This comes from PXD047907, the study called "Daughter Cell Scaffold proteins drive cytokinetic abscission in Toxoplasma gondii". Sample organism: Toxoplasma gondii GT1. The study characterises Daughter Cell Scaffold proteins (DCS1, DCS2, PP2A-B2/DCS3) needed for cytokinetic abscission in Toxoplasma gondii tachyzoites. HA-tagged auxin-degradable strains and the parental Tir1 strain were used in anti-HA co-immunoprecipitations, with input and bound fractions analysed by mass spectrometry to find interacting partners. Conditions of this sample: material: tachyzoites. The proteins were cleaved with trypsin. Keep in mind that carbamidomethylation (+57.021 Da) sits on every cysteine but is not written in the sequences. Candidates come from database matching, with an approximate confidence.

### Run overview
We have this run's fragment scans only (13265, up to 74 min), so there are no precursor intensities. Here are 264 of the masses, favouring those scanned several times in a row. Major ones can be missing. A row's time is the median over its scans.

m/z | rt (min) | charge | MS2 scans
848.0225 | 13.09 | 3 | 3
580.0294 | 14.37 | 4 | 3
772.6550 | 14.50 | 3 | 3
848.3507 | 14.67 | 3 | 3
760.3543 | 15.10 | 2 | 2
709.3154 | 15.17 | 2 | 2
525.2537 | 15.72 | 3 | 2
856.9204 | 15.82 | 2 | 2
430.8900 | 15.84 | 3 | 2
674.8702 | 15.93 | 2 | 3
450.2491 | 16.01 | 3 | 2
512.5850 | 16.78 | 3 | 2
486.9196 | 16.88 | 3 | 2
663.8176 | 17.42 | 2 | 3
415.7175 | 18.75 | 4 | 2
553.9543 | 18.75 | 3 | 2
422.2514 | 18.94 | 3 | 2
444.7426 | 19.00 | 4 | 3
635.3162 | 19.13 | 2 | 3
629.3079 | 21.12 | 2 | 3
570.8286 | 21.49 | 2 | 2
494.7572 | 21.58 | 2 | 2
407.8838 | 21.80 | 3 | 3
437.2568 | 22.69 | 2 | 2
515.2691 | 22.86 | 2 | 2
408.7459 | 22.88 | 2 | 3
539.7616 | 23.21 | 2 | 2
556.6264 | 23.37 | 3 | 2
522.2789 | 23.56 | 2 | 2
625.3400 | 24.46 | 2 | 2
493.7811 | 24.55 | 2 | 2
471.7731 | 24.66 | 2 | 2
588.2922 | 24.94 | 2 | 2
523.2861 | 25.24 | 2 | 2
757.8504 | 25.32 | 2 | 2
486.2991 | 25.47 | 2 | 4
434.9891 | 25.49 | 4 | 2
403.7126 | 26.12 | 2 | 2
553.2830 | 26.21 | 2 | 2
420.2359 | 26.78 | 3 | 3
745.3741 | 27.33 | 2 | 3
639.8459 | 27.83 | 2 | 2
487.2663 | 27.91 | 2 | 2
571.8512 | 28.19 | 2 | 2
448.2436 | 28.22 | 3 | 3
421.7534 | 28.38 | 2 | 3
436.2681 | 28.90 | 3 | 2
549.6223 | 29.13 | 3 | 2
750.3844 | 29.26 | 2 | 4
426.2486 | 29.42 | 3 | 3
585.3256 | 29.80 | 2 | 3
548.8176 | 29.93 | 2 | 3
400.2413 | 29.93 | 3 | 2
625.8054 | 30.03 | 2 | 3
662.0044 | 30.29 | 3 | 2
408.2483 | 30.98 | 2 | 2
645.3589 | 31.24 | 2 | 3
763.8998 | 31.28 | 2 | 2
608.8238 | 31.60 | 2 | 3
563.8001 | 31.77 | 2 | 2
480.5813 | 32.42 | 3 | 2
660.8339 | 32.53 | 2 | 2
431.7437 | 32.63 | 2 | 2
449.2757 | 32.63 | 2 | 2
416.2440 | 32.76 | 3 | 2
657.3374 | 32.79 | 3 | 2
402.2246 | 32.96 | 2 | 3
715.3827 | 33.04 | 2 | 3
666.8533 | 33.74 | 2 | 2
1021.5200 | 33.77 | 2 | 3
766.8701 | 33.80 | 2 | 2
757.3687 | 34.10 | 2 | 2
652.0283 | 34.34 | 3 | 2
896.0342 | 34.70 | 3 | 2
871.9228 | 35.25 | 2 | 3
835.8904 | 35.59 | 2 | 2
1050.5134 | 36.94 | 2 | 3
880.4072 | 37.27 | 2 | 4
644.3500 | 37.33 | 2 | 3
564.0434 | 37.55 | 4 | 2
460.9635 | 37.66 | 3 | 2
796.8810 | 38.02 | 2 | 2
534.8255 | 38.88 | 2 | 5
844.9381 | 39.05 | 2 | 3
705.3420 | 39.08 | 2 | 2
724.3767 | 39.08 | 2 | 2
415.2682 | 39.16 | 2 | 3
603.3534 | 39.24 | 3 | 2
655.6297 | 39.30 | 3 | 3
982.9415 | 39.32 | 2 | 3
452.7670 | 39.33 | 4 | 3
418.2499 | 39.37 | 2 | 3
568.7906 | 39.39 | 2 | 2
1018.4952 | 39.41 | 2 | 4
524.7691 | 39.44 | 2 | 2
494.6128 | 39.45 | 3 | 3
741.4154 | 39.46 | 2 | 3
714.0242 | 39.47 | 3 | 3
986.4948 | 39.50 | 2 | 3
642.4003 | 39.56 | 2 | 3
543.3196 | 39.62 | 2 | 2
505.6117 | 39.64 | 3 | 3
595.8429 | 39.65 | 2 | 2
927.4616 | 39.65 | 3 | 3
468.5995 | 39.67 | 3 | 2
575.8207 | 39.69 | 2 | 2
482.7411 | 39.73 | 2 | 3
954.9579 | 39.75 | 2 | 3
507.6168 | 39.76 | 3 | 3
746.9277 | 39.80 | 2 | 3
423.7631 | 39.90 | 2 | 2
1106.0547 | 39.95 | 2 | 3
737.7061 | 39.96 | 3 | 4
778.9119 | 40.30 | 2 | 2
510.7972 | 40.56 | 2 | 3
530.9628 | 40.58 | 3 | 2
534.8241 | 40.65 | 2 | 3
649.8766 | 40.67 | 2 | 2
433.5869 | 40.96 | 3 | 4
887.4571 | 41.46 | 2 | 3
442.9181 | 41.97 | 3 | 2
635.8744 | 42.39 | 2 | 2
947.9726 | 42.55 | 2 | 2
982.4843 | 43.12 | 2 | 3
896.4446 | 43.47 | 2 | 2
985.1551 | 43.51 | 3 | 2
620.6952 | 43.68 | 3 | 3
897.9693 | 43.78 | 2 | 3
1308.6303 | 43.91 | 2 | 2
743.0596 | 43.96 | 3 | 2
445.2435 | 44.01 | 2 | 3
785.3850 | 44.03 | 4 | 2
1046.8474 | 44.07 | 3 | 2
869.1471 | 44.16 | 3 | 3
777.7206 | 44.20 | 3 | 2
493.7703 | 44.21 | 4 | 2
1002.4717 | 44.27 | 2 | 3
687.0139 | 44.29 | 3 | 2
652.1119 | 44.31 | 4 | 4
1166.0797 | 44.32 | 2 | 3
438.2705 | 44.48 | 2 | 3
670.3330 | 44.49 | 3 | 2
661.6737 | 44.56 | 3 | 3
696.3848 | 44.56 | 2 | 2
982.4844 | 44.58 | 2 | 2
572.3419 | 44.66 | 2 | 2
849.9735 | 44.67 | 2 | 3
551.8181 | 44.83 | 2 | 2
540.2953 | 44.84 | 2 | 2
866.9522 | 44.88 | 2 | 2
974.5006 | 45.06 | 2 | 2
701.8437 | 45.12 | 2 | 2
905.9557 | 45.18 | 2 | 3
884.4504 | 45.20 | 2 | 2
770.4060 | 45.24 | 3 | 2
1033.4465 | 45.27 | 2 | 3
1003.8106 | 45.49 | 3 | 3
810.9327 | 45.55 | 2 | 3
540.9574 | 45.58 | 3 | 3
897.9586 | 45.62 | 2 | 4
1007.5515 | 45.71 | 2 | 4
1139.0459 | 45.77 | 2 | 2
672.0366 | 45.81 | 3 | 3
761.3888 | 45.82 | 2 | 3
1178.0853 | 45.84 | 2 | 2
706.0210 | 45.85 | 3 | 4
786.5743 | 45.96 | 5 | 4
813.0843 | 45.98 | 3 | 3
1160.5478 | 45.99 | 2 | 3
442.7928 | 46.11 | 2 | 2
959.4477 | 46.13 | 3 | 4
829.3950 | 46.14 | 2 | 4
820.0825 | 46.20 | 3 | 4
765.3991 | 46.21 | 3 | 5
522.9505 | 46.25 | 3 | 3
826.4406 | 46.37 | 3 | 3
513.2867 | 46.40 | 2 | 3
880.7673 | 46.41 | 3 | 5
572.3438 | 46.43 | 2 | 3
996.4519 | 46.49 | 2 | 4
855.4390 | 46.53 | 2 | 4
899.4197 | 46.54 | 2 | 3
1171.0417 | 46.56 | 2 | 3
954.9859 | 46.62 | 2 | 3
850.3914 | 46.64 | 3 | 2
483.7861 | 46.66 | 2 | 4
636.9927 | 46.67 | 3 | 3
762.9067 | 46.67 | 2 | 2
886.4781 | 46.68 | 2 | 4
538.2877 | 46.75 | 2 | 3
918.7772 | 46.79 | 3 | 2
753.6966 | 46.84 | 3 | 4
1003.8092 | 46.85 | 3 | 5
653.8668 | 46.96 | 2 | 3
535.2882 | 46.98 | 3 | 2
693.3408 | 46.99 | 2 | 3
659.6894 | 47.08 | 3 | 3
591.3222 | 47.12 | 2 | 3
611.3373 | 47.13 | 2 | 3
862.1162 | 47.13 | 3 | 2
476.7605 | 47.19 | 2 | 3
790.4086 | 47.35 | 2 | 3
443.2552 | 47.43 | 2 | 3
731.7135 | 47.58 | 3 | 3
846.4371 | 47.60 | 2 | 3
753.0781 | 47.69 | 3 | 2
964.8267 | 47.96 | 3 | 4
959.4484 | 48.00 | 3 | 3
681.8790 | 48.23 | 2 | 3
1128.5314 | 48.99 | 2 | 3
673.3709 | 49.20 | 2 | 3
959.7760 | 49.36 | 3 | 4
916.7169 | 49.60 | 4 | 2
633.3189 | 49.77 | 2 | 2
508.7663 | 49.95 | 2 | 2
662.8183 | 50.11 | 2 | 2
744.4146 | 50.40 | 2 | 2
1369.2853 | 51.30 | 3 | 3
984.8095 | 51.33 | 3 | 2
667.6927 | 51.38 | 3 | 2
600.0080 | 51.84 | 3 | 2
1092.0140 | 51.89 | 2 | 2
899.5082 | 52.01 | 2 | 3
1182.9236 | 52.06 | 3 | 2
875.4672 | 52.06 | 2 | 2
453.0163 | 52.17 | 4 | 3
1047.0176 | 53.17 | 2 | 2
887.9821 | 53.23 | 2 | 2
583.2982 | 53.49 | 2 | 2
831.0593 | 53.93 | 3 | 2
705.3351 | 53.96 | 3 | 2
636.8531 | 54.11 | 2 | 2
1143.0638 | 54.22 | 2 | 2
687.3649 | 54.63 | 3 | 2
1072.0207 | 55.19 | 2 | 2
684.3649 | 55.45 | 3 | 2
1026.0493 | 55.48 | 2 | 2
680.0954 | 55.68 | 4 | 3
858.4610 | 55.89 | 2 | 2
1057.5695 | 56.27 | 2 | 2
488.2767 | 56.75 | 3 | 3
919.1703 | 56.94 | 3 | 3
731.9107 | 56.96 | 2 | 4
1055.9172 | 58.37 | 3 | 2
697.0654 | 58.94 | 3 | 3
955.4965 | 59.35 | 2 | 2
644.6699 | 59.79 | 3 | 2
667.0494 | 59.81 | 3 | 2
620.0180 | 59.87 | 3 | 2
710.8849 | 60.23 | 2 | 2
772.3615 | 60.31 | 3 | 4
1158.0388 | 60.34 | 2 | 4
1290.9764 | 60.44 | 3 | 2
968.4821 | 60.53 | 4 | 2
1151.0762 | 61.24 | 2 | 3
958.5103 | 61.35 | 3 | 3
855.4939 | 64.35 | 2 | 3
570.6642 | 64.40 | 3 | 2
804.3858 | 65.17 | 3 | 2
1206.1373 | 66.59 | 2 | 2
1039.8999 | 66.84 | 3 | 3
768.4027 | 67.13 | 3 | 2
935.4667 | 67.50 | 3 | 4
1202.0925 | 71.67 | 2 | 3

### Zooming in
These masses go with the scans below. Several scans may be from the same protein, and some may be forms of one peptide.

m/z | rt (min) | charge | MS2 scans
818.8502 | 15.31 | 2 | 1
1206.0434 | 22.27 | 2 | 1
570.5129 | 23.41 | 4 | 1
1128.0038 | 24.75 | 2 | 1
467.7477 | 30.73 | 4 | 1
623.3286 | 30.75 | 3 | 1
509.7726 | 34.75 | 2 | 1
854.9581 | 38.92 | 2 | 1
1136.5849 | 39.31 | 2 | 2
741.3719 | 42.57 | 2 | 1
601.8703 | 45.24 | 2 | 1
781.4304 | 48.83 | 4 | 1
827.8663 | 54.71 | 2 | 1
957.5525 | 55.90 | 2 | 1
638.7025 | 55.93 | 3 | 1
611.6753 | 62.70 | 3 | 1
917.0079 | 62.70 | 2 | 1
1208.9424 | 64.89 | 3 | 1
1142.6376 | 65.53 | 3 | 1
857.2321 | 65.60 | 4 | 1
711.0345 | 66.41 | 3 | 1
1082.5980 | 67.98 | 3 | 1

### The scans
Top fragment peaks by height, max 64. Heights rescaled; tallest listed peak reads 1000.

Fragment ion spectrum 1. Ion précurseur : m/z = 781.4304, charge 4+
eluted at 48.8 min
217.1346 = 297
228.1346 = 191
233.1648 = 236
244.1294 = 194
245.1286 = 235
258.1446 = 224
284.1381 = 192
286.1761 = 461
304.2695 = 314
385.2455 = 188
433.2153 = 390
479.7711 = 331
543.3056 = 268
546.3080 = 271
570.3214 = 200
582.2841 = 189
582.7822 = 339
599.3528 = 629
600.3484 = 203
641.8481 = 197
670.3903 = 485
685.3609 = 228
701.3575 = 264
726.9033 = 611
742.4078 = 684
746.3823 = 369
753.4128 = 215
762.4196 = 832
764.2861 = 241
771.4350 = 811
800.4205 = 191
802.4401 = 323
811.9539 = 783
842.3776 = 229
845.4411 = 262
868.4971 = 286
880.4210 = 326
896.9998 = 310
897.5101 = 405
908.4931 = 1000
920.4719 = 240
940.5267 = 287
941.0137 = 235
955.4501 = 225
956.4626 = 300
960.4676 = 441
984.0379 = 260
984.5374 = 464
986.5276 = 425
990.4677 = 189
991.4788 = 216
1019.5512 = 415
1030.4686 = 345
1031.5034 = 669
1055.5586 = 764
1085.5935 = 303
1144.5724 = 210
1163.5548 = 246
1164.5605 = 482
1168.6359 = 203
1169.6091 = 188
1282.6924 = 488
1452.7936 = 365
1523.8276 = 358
Suggested sequence: TAIVDKNPFVASSGLVAGINLFHTAPEVVR (prob. 0.99)
Protein: Coatomer subunit gamma (TGGT1_273370, S7V3E5)
Annotated peaks:
908.4931 y8
762.4196 y14++
771.4350 y7
811.9539 y15++
1055.5586 y9
742.4078 b7
599.3528 y5
726.9033 y13++
1282.6924 y11
670.3903 y6
984.5374 y19++ isotope
286.1761 b3
986.5276 b9
1019.5512 y20++
1452.7936 y13
1523.8276 y14
896.9998 y17++
1085.5935 b10
217.1346 int(PF-CO)
940.5267 y18++
868.4971 y16++
543.3056 b10++
984.0379 y19++
245.1286 int(PF)
685.3609 b14-H2O++
258.1446 int(VAS)
753.4128 y7-H2O
1168.6359 y10
641.8481 y11++
244.1294 int(DK)
228.1346 int(IN)
385.2455 b4

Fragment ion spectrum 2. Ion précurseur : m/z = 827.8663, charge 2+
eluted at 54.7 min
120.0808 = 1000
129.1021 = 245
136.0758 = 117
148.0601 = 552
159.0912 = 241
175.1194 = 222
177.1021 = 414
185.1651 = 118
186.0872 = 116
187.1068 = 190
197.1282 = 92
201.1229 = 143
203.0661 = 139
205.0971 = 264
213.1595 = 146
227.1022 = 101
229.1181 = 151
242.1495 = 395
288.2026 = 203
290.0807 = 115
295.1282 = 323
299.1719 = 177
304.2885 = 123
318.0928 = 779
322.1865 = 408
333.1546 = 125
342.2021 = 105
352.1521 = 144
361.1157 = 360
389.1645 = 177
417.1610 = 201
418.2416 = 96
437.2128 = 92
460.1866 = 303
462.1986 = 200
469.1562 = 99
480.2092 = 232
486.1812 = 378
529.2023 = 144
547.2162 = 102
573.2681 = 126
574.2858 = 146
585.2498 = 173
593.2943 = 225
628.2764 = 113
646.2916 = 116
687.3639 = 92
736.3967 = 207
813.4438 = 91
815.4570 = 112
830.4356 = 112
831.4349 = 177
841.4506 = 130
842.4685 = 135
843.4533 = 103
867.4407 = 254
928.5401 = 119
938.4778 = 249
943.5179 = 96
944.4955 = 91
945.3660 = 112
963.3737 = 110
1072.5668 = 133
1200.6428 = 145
Suggested sequence: SDDVSVCEAVLQGFE (prob. 0.99)
Protein: Coatomer subunit gamma (TGGT1_273370, S7V3E5)
Annotated peaks:
120.0808 Imm-F
318.0928 b3
148.0601 y1
486.1812 b5-H2O
361.1157 int(CEA)
295.1282 y2
460.1866 int(VCEA)
480.2092 y4
593.2943 y5
417.1610 b4
462.1986 y4-H2O
299.1719 int(LQG)
389.1645 a4
585.2498 b6-H2O
352.1521 y3
203.0661 b2
333.1546 int(QGF)
945.3660 b9-H2O
963.3737 b9

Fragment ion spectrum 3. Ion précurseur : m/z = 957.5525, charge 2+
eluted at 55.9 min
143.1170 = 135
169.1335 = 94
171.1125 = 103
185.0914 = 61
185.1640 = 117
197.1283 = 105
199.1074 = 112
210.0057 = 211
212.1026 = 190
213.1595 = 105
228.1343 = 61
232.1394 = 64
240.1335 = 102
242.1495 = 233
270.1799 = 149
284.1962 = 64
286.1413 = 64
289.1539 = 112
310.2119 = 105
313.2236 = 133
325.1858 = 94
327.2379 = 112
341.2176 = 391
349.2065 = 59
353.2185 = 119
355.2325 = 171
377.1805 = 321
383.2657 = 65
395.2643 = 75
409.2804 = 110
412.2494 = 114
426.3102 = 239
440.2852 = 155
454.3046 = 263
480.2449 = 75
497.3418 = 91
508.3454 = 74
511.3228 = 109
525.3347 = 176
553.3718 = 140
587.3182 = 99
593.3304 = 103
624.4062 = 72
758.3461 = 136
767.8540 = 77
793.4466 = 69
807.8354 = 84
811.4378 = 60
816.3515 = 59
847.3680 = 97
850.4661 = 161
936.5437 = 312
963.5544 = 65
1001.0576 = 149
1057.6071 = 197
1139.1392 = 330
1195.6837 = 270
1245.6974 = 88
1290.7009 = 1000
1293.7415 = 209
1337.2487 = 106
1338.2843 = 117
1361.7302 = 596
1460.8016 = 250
Suggested sequence: VLAGLVAPETLGSLLMTTK (prob. 0.99)
Protein: Coatomer subunit gamma (TGGT1_273370, S7V3E5)
Annotated peaks:
1290.7009 y12
1361.7302 y13
341.2176 b4
454.3046 b5
1460.8016 y14
242.1495 int(LAG)
355.2325 int(LAGL)
850.4661 y8
270.1799 int(GLV)
553.3718 b6
313.2236 a4
185.1640 a2
213.1595 b2
593.3304 y5
480.2449 y4
624.4062 b7
793.4466 y7
963.5544 y9
284.1962 b3
349.2065 y3

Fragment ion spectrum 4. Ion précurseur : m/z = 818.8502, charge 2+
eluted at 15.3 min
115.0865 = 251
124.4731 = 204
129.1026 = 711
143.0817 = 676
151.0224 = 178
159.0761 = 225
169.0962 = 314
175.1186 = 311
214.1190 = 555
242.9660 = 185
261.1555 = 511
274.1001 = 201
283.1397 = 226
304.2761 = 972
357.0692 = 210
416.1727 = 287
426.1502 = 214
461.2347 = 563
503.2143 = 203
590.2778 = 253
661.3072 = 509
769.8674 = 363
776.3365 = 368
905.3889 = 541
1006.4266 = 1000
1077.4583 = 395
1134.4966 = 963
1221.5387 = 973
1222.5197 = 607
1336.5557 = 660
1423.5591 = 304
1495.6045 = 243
Suggested sequence: AAASDSGATEDAEAENK (prob. 0.99)
Protein: Uncharacterized protein (TGGT1_304700, S7UTV6)
Annotated peaks:
1006.4266 y9
1221.5387 y12
1134.4966 y11
129.1026 y1-H2O
143.0817 b2
1336.5557 y13
461.2347 y4
214.1190 b3
905.3889 y8
261.1555 y2
661.3072 y6
1077.4583 y10
776.3365 y7
1423.5591 y14
416.1727 b5
590.2778 y5
115.0865 a2
283.1397 b4-H2O
159.0761 int(AS)
503.2143 b6

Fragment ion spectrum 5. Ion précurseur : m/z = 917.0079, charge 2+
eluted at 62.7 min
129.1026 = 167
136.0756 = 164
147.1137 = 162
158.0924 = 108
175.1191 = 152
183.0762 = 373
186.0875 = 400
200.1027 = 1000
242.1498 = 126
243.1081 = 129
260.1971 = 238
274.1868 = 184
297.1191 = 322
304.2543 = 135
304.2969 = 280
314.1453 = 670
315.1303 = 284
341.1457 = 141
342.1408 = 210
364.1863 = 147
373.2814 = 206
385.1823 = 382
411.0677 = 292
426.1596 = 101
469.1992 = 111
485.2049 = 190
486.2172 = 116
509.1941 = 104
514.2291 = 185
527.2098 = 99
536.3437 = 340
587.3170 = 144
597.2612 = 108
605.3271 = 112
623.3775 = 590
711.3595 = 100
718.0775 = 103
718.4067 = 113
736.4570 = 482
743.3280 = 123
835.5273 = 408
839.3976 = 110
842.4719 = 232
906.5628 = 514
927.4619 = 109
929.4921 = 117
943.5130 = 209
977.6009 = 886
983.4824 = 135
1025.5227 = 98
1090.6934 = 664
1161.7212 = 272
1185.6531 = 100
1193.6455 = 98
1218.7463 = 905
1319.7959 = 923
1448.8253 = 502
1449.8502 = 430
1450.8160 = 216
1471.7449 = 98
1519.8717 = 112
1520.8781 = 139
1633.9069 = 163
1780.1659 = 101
Suggested sequence: AQNAETGALAAVLSYILK (prob. 0.99)
Protein: Coatomer subunit gamma (TGGT1_273370, S7V3E5)
Annotated peaks:
200.1027 b2
1319.7959 y13
1218.7463 y12
977.6009 y9
314.1453 b3
1090.6934 y10
623.3775 y5
906.5628 y8
1448.8253 y14
736.4570 y6
835.5273 y7
186.0875 int(NA)
385.1823 b4
183.0762 b2-NH3
536.3437 y4
297.1191 b3-NH3
315.1303 int(NAE)
1161.7212 y11
260.1971 y2
373.2814 y3
514.2291 b5
129.1026 y1-H2O
136.0756 Imm-Y
1633.9069 y16
147.1137 y1
364.1863 int(LSY)
1520.8781 y15 isotope
243.1081 int(QN)
242.1498 int(GAL)
743.3280 b8
1519.8717 y15
839.3976 b9-NH3
927.4619 b10
597.2612 b6-H2O
158.0924 int(NA-CO)

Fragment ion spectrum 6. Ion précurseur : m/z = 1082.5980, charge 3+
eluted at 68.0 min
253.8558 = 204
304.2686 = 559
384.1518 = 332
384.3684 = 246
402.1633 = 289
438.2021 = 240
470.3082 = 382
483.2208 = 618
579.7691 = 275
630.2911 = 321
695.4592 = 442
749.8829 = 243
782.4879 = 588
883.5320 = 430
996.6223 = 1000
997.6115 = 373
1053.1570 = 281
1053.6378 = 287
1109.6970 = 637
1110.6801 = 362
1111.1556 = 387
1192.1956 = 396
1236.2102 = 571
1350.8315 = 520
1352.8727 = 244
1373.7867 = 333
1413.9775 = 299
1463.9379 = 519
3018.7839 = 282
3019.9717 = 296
Suggested sequence: GDAGTVFQSYDLSGALTVLQILLTSPKPVVR (prob. 0.90)
Protein: Coatomer subunit gamma (TGGT1_273370, S7V3E5)
Annotated peaks:
996.6223 y9
1109.6970 y10
483.2208 b6-H2O
782.4879 y7
1350.8315 y12
1463.9379 y13
695.4592 y6
883.5320 y8
1192.1956 y22++
470.3082 y4
1110.6801 y21++
384.1518 b5-H2O
630.2911 b7-H2O
402.1633 b5
1053.1570 y20++

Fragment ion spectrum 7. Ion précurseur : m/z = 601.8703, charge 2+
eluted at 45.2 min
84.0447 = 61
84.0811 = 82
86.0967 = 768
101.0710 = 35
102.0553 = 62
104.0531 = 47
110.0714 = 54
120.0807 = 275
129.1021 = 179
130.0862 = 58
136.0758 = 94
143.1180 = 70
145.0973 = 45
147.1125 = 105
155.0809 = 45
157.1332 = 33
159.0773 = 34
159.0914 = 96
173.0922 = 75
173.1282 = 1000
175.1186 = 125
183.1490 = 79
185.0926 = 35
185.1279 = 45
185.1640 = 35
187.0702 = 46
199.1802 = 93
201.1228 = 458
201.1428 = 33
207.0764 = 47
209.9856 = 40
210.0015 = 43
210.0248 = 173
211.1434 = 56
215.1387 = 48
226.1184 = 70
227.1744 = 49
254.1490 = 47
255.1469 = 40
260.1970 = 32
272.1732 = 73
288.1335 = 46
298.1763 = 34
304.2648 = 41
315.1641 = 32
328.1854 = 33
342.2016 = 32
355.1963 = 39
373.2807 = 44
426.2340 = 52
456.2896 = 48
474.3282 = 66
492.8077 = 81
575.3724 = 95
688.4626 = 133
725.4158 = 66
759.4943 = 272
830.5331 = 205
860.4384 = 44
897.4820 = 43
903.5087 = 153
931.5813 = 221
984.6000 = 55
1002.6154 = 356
Suggested sequence: SIATAALTTLLK (prob. 0.99)
Protein: Coatomer subunit gamma (TGGT1_273370, S7V3E5)
Annotated peaks:
173.1282 a2
86.0967 Imm-L/I
201.1228 b2
1002.6154 y10
759.4943 y7
931.5813 y9
830.5331 y8
129.1021 y1-H2O
688.4626 y6
147.1125 y1
575.3724 y5
199.1802 int(LL-CO)
84.0811 Imm-K-NH3
492.8077 y10-H2O++
173.0922 int(AT)
474.3282 y4
130.0862 y1-NH3
984.6000 y10-H2O
426.2340 b5-H2O
227.1744 int(LL)
215.1387 int(LT)
254.1490 b3-H2O
155.0809 int(AT-H2O)
185.1279 int(IA)
145.0973 int(AT-CO)
373.2807 y3
355.1963 b4-H2O
157.1332 int(IA-CO)
315.1641 int(ATAA)
260.1970 y2

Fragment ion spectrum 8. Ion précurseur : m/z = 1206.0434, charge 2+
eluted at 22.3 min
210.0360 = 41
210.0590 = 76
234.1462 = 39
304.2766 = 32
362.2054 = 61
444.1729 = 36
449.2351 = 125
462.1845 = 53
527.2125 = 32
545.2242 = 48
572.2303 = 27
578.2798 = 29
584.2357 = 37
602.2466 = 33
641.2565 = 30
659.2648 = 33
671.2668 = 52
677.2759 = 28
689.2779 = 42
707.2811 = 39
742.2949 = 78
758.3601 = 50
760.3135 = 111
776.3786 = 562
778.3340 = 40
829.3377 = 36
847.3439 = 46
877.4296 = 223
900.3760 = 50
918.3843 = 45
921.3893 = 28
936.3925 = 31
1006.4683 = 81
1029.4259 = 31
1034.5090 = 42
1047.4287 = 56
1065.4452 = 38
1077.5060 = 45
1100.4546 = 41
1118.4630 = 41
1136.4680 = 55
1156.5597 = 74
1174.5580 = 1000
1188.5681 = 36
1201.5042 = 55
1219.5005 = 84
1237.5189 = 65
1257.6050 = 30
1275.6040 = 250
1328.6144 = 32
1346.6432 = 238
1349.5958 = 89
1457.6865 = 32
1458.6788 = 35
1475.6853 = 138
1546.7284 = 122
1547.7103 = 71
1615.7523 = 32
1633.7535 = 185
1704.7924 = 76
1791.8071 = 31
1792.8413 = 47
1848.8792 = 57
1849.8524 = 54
Suggested sequence: TSGTDTGSASAEATPAETPTESGASK (prob. 0.99)
Protein: Uncharacterized protein (TGGT1_244250, S7UEL7)
Annotated peaks:
1174.5580 y12
776.3786 y8
1275.6040 y13
1346.6432 y14
877.4296 y9
1633.7535 y17
1475.6853 y15
449.2351 y5
1546.7284 y16
760.3135 b9-H2O
1219.5005 b14-H2O
1006.4683 y10
1704.7924 y18
1156.5597 y12-H2O
1237.5189 b14
362.2054 y4
1047.4287 b12-H2O
1136.4680 b13
462.1845 b5
758.3601 y8-H2O
545.2242 b6-H2O
847.3439 b10-H2O
1077.5060 y11
918.3843 b11-H2O
689.2779 b8-H2O
1118.4630 b13-H2O
707.2811 b8
234.1462 y2
1065.4452 b12
444.1729 b5-H2O
1458.6788 y15-H2O isotope
602.2466 b7-H2O
1457.6865 y15-H2O
1615.7523 y17-H2O
1791.8071 y19
936.3925 b11
1257.6050 y13-H2O
578.2798 y6

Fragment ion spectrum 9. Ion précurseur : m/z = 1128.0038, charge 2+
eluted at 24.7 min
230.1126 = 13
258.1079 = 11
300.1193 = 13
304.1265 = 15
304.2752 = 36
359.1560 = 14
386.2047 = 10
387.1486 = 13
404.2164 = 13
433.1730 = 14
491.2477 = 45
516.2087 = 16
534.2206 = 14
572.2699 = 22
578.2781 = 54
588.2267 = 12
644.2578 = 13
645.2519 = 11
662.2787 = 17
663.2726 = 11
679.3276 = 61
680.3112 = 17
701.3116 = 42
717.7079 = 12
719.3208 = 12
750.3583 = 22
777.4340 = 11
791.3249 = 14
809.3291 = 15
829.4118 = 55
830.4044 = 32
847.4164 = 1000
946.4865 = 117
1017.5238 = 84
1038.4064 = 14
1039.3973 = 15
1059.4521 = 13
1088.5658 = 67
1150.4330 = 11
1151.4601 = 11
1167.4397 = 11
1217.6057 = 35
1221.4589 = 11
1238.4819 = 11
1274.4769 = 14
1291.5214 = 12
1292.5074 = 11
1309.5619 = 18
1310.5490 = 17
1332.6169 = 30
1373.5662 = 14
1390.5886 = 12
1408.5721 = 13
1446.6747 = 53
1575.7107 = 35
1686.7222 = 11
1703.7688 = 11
Suggested sequence: FSSETQENDEAAVPATSSQEK (prob. 0.99)
Protein: Uncharacterized protein (TGGT1_244250, S7UEL7)
Annotated peaks:
847.4164 y8
946.4865 y9
1017.5238 y10
1088.5658 y11
679.3276 y6
829.4118 y8-H2O
578.2781 y5
1446.6747 y14
491.2477 y4
1217.6057 y12
1575.7107 y15
830.4044 y8-NH3
1332.6169 y13
750.3583 y7
572.2699 int(PATSSQ)
662.2787 b6-H2O
809.3291 b7
304.1265 b3-H2O
1038.4064 b9
359.1560 int(ETQ)
433.1730 b4-H2O
534.2206 b5-H2O
791.3249 b7-H2O
387.1486 int(DEAA)
404.2164 y3
230.1126 int(TQ)
1408.5721 b13
1291.5214 b12-H2O
1390.5886 b13-H2O
1150.4330 b10-NH3
1221.4589 b11-NH3
1686.7222 y16-NH3
1167.4397 b10
1703.7688 y16
258.1079 int(QE)
1292.5074 b12-NH3
663.2726 b6-NH3
1238.4819 b11
386.2047 y3-H2O

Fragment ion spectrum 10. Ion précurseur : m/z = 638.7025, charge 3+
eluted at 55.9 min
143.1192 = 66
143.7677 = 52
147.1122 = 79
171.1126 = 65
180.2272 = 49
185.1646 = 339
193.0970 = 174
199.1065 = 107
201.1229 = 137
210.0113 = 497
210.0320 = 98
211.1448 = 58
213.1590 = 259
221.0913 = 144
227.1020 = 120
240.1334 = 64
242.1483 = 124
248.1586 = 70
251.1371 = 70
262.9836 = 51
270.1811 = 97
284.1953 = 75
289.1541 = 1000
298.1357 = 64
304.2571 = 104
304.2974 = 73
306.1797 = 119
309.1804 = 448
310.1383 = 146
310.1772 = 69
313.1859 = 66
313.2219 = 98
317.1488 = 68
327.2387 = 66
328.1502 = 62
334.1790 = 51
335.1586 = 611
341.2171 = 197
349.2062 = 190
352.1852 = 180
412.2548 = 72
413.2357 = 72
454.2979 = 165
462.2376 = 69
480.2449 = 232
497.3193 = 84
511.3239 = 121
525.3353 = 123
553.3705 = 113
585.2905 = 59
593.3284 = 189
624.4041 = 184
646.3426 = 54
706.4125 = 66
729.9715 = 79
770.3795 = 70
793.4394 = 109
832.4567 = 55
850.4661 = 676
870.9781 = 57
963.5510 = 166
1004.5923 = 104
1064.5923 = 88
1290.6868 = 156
The same neutral mass as scan 3, in a different charge state and at about the same time. The peaks in common include scan 3's b7, y3, y4, y5, y7, y8, y9 and y12.
Suggested sequence: VLAGLVAPETLGSLLMTTK (prob. 0.99)
Protein: Coatomer subunit gamma (TGGT1_273370, S7V3E5)
Annotated peaks:
850.4661 y8
185.1646 a2
213.1590 b2
480.2449 y4
341.2171 b4
349.2062 y3
593.3284 y5
624.4041 b7
963.5510 y9
454.2979 b5
1290.6868 y12
310.1383 int(PET-H2O)
242.1483 int(LAG)
553.3705 b6
793.4394 y7
313.2219 a4
270.1811 int(GLV)
1064.5923 y10
147.1122 y1
284.1953 b3
248.1586 y2
462.2376 y4-H2O
706.4125 y6
298.1357 int(APE)
328.1502 int(PET)
832.4567 y8-H2O

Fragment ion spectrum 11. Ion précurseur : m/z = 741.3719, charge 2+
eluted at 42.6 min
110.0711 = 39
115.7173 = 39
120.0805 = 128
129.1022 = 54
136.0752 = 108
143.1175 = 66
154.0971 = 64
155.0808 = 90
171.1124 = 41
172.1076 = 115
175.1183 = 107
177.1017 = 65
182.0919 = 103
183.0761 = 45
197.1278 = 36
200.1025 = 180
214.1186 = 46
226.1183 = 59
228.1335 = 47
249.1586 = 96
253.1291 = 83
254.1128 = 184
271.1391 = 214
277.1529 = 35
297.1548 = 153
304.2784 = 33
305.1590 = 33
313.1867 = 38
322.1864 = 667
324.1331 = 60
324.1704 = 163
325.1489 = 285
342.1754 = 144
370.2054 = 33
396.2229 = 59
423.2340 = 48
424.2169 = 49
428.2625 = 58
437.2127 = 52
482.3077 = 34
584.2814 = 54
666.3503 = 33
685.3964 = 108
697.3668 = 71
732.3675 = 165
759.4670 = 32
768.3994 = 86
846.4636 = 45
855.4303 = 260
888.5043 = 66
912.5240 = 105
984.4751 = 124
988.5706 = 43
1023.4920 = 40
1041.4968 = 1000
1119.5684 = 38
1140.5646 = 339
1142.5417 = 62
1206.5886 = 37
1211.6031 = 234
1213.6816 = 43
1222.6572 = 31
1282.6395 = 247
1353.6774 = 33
Suggested sequence: QAAAVGESALFDFR (prob. 0.99)
Protein: Uncharacterized protein (TGGT1_244250, S7UEL7)
Annotated peaks:
1041.4968 y9
322.1864 y2
1140.5646 y10
325.1489 b4-NH3
855.4303 y7
1282.6395 y12
1211.6031 y11
271.1391 b3
254.1128 b3-NH3
200.1025 b2
732.3675 precursor-H2O++
342.1754 b4
120.0805 Imm-F
984.4751 y8
172.1076 a2
175.1183 y1
182.0919 b2-H2O
768.3994 y6
253.1291 b3-H2O
697.3668 y5
143.1175 int(AV-CO)
1142.5417 b12-H2O
584.2814 y4
437.2127 y3
424.2169 b5-NH3
423.2340 b5-H2O
228.1335 int(AVG)
214.1186 int(AAA)
183.0761 b2-NH3
171.1124 int(AV)
1023.4920 y9-H2O
313.1867 int(AAAV)
1353.6774 y13
305.1590 y2-NH3

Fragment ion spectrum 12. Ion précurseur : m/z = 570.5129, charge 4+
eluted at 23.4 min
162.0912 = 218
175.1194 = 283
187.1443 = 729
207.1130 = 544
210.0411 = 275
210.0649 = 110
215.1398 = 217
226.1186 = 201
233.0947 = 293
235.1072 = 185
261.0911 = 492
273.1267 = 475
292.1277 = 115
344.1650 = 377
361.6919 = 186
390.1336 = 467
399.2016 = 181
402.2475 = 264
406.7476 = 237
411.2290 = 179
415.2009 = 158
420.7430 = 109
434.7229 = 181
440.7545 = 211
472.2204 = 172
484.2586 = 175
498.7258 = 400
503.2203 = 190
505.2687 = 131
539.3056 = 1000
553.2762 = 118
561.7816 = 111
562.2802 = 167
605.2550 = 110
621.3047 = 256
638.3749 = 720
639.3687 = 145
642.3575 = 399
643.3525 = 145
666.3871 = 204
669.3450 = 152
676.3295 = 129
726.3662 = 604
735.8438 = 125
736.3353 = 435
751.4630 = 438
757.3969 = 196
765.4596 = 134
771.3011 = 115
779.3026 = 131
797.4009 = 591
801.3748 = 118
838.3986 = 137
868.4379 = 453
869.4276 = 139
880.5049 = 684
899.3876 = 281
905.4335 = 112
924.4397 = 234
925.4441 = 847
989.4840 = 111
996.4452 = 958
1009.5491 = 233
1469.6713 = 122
Suggested sequence: FSGSSSEKPQFTPYDCDKAK (prob. 0.90)
Protein: Coatomer subunit gamma (TGGT1_273370, S7V3E5)
Annotated peaks:
996.4452 y8
207.1130 a2
736.3353 y6
498.7258 y8++
899.3876 y7
621.3047 y5
235.1072 b2
1469.6713 y12
292.1277 b3
Looks chimeric with: MEELVHNIR, charge 2, m/z 570.80; its peaks: y1 175.1194, b2 261.0911, b3 390.1336, y3 402.2475, b4 503.2203, y4 539.3056, y5 638.3749, y7 880.5049

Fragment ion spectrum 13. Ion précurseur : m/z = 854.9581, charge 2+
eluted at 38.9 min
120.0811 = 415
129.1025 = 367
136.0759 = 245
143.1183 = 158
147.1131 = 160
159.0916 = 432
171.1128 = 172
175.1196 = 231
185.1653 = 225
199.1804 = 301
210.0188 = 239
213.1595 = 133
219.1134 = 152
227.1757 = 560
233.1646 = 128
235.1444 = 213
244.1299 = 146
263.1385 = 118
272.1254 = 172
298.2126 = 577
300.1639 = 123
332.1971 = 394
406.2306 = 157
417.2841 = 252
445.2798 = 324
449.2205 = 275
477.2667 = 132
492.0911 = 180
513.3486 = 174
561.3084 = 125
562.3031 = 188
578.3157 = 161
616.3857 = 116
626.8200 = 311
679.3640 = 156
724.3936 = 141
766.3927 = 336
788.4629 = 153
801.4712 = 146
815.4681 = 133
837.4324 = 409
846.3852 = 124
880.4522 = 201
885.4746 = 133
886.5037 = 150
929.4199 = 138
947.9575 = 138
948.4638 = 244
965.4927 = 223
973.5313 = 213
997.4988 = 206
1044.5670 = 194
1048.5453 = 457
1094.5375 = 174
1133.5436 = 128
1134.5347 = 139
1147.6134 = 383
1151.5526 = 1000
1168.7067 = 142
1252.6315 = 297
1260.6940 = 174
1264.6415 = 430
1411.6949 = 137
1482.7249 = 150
Suggested sequence: ILAFLGEQASTTATASK (prob. 0.99)
Protein: Coatomer subunit gamma (TGGT1_273370, S7V3E5)
Annotated peaks:
1151.5526 y12
298.2126 b3
227.1757 b2
1264.6415 y13
120.0811 Imm-F
837.4324 y9
332.1971 int(LAF)
129.1025 y1-H2O
766.3927 y8
445.2798 b4
199.1804 a2
417.2841 a4
948.4638 y10-NH3
965.4927 y10
1094.5375 y11
171.1128 int(LG)
578.3157 y6
147.1131 y1
143.1183 int(LG-CO)
406.2306 y4
679.3640 y7
219.1134 int(AF)
244.1299 int(ATA)
1134.5347 y12-NH3
1411.6949 y14
477.2667 y5
1133.5436 y12-H2O

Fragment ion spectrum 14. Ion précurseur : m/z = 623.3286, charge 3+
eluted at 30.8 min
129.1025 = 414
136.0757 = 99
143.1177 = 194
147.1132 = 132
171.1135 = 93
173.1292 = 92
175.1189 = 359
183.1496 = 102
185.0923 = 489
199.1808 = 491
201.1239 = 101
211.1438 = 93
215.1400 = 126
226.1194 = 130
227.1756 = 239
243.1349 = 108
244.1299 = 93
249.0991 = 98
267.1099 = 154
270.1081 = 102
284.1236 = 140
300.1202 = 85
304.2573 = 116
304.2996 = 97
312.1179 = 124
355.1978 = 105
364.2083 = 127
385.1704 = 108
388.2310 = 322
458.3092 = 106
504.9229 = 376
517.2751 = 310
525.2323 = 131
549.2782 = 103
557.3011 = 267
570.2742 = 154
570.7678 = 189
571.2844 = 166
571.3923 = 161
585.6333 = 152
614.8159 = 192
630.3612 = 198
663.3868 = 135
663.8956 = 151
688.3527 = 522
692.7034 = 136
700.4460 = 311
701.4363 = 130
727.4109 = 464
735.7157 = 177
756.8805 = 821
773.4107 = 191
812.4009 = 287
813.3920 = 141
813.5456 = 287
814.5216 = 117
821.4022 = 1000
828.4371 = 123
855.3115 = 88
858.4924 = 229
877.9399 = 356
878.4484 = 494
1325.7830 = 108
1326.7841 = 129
Suggested sequence: ILEHFDRETPLEAAAR (prob. 0.99)
Protein: Uncharacterized protein (TGGT1_244250, S7UEL7)
Annotated peaks:
821.4022 y14++
756.8805 y13++
688.3527 y12++
878.4484 y15++ isotope
199.1808 a2
727.4109 y7
504.9229 y13+++
175.1189 y1
877.9399 y15++
388.2310 y4
517.2751 y5
812.4009 y14-H2O++
557.3011 y10++
227.1756 b2
630.3612 y6
614.8159 y11++
571.2844 b9++
267.1099 int(EH)
585.6333 y15+++
364.2083 y7++
215.1400 int(LE-CO)
243.1349 int(LE)
183.1496 int(PL-CO)
249.0991 int(EH-H2O)
211.1438 int(PL)

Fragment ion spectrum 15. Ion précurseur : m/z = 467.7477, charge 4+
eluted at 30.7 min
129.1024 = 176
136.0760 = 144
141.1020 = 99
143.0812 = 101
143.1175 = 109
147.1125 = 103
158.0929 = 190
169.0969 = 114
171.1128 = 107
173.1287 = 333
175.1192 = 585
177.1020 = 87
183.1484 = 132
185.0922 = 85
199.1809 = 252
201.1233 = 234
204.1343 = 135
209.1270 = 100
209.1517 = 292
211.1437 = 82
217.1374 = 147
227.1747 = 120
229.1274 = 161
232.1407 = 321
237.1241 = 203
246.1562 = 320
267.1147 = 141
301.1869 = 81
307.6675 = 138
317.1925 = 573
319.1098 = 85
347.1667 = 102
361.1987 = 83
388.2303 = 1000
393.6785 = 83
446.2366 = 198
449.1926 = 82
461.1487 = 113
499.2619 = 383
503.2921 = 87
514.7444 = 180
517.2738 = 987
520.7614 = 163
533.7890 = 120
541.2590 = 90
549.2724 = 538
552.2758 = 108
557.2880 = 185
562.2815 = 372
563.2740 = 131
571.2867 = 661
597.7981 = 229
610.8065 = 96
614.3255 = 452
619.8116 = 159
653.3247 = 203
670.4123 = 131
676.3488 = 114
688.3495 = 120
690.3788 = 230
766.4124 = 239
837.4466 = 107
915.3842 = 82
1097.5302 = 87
Same neutral mass as scan 14, in a different charge state and at about the same time. Shared peaks include that scan's b2, b9++, y1, y4, y5 and y12++.
Suggested sequence: ILEHFDRETPLEAAAR (prob. 0.99)
Protein: Uncharacterized protein (TGGT1_244250, S7UEL7)
Annotated peaks:
388.2303 y4
517.2738 y5
571.2867 b9++
175.1192 y1
317.1925 y3
499.2619 y5-H2O
562.2815 b9-H2O++
246.1562 y2
199.1809 a2
158.0929 y1-NH3
520.7614 b8++
229.1274 y2-NH3
619.8116 b10++
183.1484 int(PL-CO)
688.3495 y12++
227.1747 b2
676.3488 b11++
143.0812 int(AA)
610.8065 b10-H2O++
211.1437 int(PL)

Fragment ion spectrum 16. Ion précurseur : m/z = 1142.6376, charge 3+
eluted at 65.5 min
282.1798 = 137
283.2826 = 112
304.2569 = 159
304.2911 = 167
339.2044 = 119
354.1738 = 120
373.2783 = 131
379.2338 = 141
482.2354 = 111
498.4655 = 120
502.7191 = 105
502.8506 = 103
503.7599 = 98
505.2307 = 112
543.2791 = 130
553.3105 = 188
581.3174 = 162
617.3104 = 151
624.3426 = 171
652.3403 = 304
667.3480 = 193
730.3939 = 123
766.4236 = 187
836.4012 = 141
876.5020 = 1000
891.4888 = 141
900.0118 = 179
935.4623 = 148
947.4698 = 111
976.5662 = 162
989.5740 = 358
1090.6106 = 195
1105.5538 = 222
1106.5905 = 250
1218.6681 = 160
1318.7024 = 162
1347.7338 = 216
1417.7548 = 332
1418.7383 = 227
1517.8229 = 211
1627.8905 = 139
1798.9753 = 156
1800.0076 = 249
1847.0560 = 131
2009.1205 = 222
Suggested sequence: VAPQQGAPWAVVGGVPIPALGLEQTLPCFVLLK (prob. 0.90)
Protein: Coatomer subunit gamma (TGGT1_273370, S7V3E5)
Annotated peaks:
876.5020 y7
989.5740 y8
1417.7548 b15
652.3403 b7
2009.1205 y18
1347.7338 y11
1517.8229 y13
553.3105 int(PWAVV)
900.0118 y16++
624.3426 a7
1318.7024 b14
1218.6681 y10
617.3104 int(PCFVL)
935.4623 b9
379.2338 int(PIPA)
891.4888 y16-NH3++
1627.8905 b17
282.1798 int(IPA)
373.2783 y3
730.3939 int(PCFVLL)
354.1738 int(PQQ)
339.2044 int(PALG)
482.2354 int(PQQGA)

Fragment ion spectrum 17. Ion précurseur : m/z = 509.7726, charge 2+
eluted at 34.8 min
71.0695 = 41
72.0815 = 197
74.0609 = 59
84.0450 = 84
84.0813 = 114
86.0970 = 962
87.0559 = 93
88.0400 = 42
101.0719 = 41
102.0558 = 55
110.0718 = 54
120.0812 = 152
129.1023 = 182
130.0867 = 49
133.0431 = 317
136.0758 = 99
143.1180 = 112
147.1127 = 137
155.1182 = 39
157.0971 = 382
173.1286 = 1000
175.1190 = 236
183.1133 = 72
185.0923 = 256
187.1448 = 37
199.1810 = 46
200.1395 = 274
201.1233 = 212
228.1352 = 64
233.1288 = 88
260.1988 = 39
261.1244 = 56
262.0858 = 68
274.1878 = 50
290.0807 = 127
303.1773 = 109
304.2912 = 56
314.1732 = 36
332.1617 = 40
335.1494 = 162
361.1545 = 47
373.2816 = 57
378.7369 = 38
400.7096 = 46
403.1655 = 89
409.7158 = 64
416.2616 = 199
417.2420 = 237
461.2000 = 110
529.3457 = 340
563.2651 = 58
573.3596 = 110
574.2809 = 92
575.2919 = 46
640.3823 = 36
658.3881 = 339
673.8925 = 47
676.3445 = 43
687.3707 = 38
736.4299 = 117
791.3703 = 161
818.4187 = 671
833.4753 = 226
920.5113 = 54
Suggested sequence: SLCELLQR (prob. 0.99)
Protein: Coatomer subunit gamma (TGGT1_273370, S7V3E5)
Annotated peaks:
173.1286 a2
86.0970 Imm-L/I
818.4187 y6
529.3457 y4
658.3881 y5
133.0431 Imm-C(cam)
175.1190 y1
201.1233 b2
416.2616 y3
290.0807 int(CE)
303.1773 y2
403.1655 int(LCE)
84.0450 Imm-E-H2O
183.1133 b2-H2O
262.0858 int(CE-CO)
409.7158 y6++
102.0558 Imm-E
361.1545 b3
400.7096 y6-H2O++
101.0719 Imm-Q
640.3823 y5-H2O

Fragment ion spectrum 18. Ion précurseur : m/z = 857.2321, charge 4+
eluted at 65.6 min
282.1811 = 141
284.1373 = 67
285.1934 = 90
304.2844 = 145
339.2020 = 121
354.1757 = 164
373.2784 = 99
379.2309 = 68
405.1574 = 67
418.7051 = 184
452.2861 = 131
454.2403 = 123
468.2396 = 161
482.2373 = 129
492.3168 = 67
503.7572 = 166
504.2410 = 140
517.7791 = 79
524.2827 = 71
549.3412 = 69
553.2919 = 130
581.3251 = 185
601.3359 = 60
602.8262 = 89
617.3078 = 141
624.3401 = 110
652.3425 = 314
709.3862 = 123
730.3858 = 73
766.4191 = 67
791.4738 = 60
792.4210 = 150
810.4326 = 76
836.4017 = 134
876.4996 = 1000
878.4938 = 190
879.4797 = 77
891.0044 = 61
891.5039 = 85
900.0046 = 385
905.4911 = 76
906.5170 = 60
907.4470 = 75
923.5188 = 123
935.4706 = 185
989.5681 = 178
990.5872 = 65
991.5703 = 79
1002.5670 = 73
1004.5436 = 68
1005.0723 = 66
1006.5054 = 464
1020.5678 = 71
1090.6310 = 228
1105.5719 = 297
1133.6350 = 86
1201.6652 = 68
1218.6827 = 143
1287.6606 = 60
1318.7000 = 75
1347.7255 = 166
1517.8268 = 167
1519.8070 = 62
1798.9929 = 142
The same neutral mass as scan 16, in a different charge state and at about the same time. Recurring here: that scan's b14, y3, y7, y8, y10, y11, y13 and y16++.
Suggested sequence: VAPQQGAPWAVVGGVPIPALGLEQTLPCFVLLK (prob. 0.90)
Protein: Coatomer subunit gamma (TGGT1_273370, S7V3E5)
Annotated peaks:
876.4996 y7
1006.5054 b10
900.0046 y16++
652.3425 b7
1105.5719 b11
1090.6310 y9
581.3251 int(PALGLE)
935.4706 b9
989.5681 y8
1517.8268 y13
1347.7255 y11
354.1757 int(PQQ)
1218.6827 y10
1798.9929 y16
617.3078 int(PCFVL)
282.1811 int(IPA)
452.2861 int(PALGL)
454.2403 int(PWAV)
339.2020 int(PALG)
624.3401 a7
373.2784 y3
891.5039 y16-NH3++
1318.7000 b14
730.3858 int(PCFVLL)
524.2827 b5
1201.6652 y10-NH3
379.2309 int(PIPA)
492.3168 int(PIPAL)
284.1373 int(PW)
405.1574 int(PCF)
1005.0723 y18++
891.0044 y16-H2O++
601.3359 y10-NH3++

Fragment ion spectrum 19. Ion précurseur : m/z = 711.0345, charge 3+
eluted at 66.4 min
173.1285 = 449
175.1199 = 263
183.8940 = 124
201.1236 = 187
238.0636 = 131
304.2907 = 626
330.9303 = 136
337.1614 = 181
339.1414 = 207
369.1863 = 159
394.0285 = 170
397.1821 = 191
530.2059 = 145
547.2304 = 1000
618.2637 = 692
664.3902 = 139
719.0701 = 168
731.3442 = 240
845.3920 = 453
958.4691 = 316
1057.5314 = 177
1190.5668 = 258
Suggested sequence: SLEAAVSGLLTMLNLAPCDR (prob. 0.90)
Protein: Coatomer subunit gamma (TGGT1_273370, S7V3E5)
Annotated peaks:
547.2304 y4
618.2637 y5
845.3920 y7
173.1285 a2
958.4691 y8
175.1199 y1
1190.5668 y10
731.3442 y6
201.1236 b2
530.2059 y4-NH3

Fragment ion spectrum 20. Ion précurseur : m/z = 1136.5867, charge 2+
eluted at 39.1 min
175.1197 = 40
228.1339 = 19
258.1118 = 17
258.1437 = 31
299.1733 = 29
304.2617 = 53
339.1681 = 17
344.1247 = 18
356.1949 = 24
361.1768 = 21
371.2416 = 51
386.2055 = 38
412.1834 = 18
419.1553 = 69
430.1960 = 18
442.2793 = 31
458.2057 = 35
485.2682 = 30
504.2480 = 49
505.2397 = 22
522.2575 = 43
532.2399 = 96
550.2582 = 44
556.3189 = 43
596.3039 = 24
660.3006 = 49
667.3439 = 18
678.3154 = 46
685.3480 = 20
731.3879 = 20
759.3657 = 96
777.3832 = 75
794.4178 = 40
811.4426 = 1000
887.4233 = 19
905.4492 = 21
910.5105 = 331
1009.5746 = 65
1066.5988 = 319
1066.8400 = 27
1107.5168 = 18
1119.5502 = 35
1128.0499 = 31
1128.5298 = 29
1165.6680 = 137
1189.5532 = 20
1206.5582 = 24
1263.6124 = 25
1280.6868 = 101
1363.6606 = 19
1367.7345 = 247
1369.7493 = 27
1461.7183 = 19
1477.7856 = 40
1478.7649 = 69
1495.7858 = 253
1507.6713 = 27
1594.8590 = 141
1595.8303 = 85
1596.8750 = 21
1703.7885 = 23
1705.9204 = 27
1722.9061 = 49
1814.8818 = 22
Suggested sequence: EYSGLQVQSDVGVVPGTNAPVR (prob. 0.99)
Protein: Uncharacterized protein (TGGT1_244250, S7UEL7)
Annotated peaks:
811.4426 y8
910.5105 y9
1066.5988 y11
1495.7858 y15
1367.7345 y14
1594.8590 y16
1165.6680 y12
1280.6868 y13
532.2399 b5-H2O
759.3657 b7-H2O
777.3832 b7
419.1553 b4-H2O
1478.7649 y15-NH3
1009.5746 y10
371.2416 y3
1722.9061 y17
660.3006 b6-H2O
678.3154 b6
550.2582 b5
522.2575 a5
556.3189 y5
1477.7856 y15-H2O
175.1197 y1
794.4178 y8-NH3
386.2055 int(SGLQ)
258.1437 int(SGL)
442.2793 y4
1128.0499 precursor-NH3++
299.1733 int(GLQ)
1705.9204 y17-NH3
1206.5582 b11
356.1949 int(QVQ)
905.4492 b8
1189.5532 b11-NH3
887.4233 b8-H2O
1461.7183 b14
228.1339 int(QV)
1107.5168 b10
430.1960 int(VQSD)

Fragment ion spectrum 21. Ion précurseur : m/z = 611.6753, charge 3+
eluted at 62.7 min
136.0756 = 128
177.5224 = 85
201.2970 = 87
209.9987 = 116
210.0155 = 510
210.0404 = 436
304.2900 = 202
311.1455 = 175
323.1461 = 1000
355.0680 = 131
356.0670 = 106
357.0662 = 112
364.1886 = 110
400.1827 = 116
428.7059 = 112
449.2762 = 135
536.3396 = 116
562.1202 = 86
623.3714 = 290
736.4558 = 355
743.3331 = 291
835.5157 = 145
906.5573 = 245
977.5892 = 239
The same neutral mass as scan 5, in a different charge state and at about the same time. Recurring here: scan 5's b8, y4, y5, y6, y7, y8 and y9.
Suggested sequence: AQNAETGALAAVLSYILK (prob. 0.90)
Protein: Coatomer subunit gamma (TGGT1_273370, S7V3E5)
Annotated peaks:
736.4558 y6
743.3331 b8
623.3714 y5
906.5573 y8
977.5892 y9
835.5157 y7
136.0756 Imm-Y
536.3396 y4

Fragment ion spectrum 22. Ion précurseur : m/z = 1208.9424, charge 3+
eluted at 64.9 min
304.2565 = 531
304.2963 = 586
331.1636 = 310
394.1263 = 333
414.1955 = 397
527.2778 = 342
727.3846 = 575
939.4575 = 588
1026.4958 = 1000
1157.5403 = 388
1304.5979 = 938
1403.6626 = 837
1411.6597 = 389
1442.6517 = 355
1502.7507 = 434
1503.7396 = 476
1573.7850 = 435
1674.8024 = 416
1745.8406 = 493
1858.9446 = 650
Suggested sequence: TTQTLLCSGTFLGEASVLATAVVFMSPDHGCLLK (prob. 0.90)
Protein: Coatomer subunit gamma (TGGT1_273370, S7V3E5)
Annotated peaks:
1026.4958 y9
1304.5979 y11
1403.6626 y12
1858.9446 y17
939.4575 y8
727.3846 y6
1745.8406 y16
1573.7850 y14
1502.7507 y13
1674.8024 y15
414.1955 b4-H2O
1157.5403 y10
527.2778 b5-H2O
331.1636 b3

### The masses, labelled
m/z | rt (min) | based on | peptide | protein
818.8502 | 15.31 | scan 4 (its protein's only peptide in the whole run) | AAASDSGATEDAEAENK | Uncharacterized protein (S7UTV6) (rests on one peptide)
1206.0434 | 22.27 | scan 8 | TSGTDTGSASAEATPAETPTESGASK | Uncharacterized protein (S7UEL7)
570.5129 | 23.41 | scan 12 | FSGSSSEKPQFTPYDCDKAK | Coatomer subunit gamma (S7V3E5)
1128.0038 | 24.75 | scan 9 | FSSETQENDEAAVPATSSQEK | Uncharacterized protein (S7UEL7)
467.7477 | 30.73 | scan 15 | ILEHFDRETPLEAAAR | Uncharacterized protein (S7UEL7)
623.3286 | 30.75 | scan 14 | ILEHFDRETPLEAAAR | Uncharacterized protein (S7UEL7)
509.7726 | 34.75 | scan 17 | SLCELLQR | Coatomer subunit gamma (S7V3E5)
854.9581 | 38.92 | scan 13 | ILAFLGEQASTTATASK | Coatomer subunit gamma (S7V3E5)
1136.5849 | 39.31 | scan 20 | EYSGLQVQSDVGVVPGTNAPVR | Uncharacterized protein (S7UEL7)
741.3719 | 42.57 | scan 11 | QAAAVGESALFDFR | Uncharacterized protein (S7UEL7)
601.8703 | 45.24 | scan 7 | SIATAALTTLLK | Coatomer subunit gamma (S7V3E5)
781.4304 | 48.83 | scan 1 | TAIVDKNPFVASSGLVAGINLFHTAPEVVR | Coatomer subunit gamma (S7V3E5)
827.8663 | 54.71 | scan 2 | SDDVSVCEAVLQGFE | Coatomer subunit gamma (S7V3E5)
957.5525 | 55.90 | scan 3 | VLAGLVAPETLGSLLMTTK | Coatomer subunit gamma (S7V3E5)
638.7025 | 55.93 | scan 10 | VLAGLVAPETLGSLLMTTK | Coatomer subunit gamma (S7V3E5)
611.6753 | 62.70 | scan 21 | AQNAETGALAAVLSYILK | Coatomer subunit gamma (S7V3E5)
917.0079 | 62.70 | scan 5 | AQNAETGALAAVLSYILK | Coatomer subunit gamma (S7V3E5)
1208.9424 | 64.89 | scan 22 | TTQTLLCSGTFLGEASVLATAVVFMSPDHGCLLK | Coatomer subunit gamma (S7V3E5)
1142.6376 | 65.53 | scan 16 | VAPQQGAPWAVVGGVPIPALGLEQTLPCFVLLK | Coatomer subunit gamma (S7V3E5)
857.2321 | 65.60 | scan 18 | VAPQQGAPWAVVGGVPIPALGLEQTLPCFVLLK | Coatomer subunit gamma (S7V3E5)
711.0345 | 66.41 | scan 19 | SLEAAVSGLLTMLNLAPCDR | Coatomer subunit gamma (S7V3E5)
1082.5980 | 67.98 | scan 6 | GDAGTVFQSYDLSGALTVLQILLTSPKPVVR | Coatomer subunit gamma (S7V3E5)

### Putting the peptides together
- Scans 1, 2, 3, 5, 6, 7, 10, 12, 13, 16, 17, 18, 19, 21 and 22: 12 peptides of Coatomer subunit gamma (TGGT1_273370, S7V3E5). These scans cover residues 21-40, 161-190, 231-238, 327-357, 394-405, 510-526, 780-798, 844-876, 887-904, 964-983, 992-1025 and 1030-1044 of its 1044 residues.
- Scans 8, 9, 11, 14, 15 and 20: 5 peptides of Uncharacterized protein (TGGT1_244250, S7UEL7). These scans cover residues 131-166, 221-236, 253-273 and 495-520 of its 616 residues.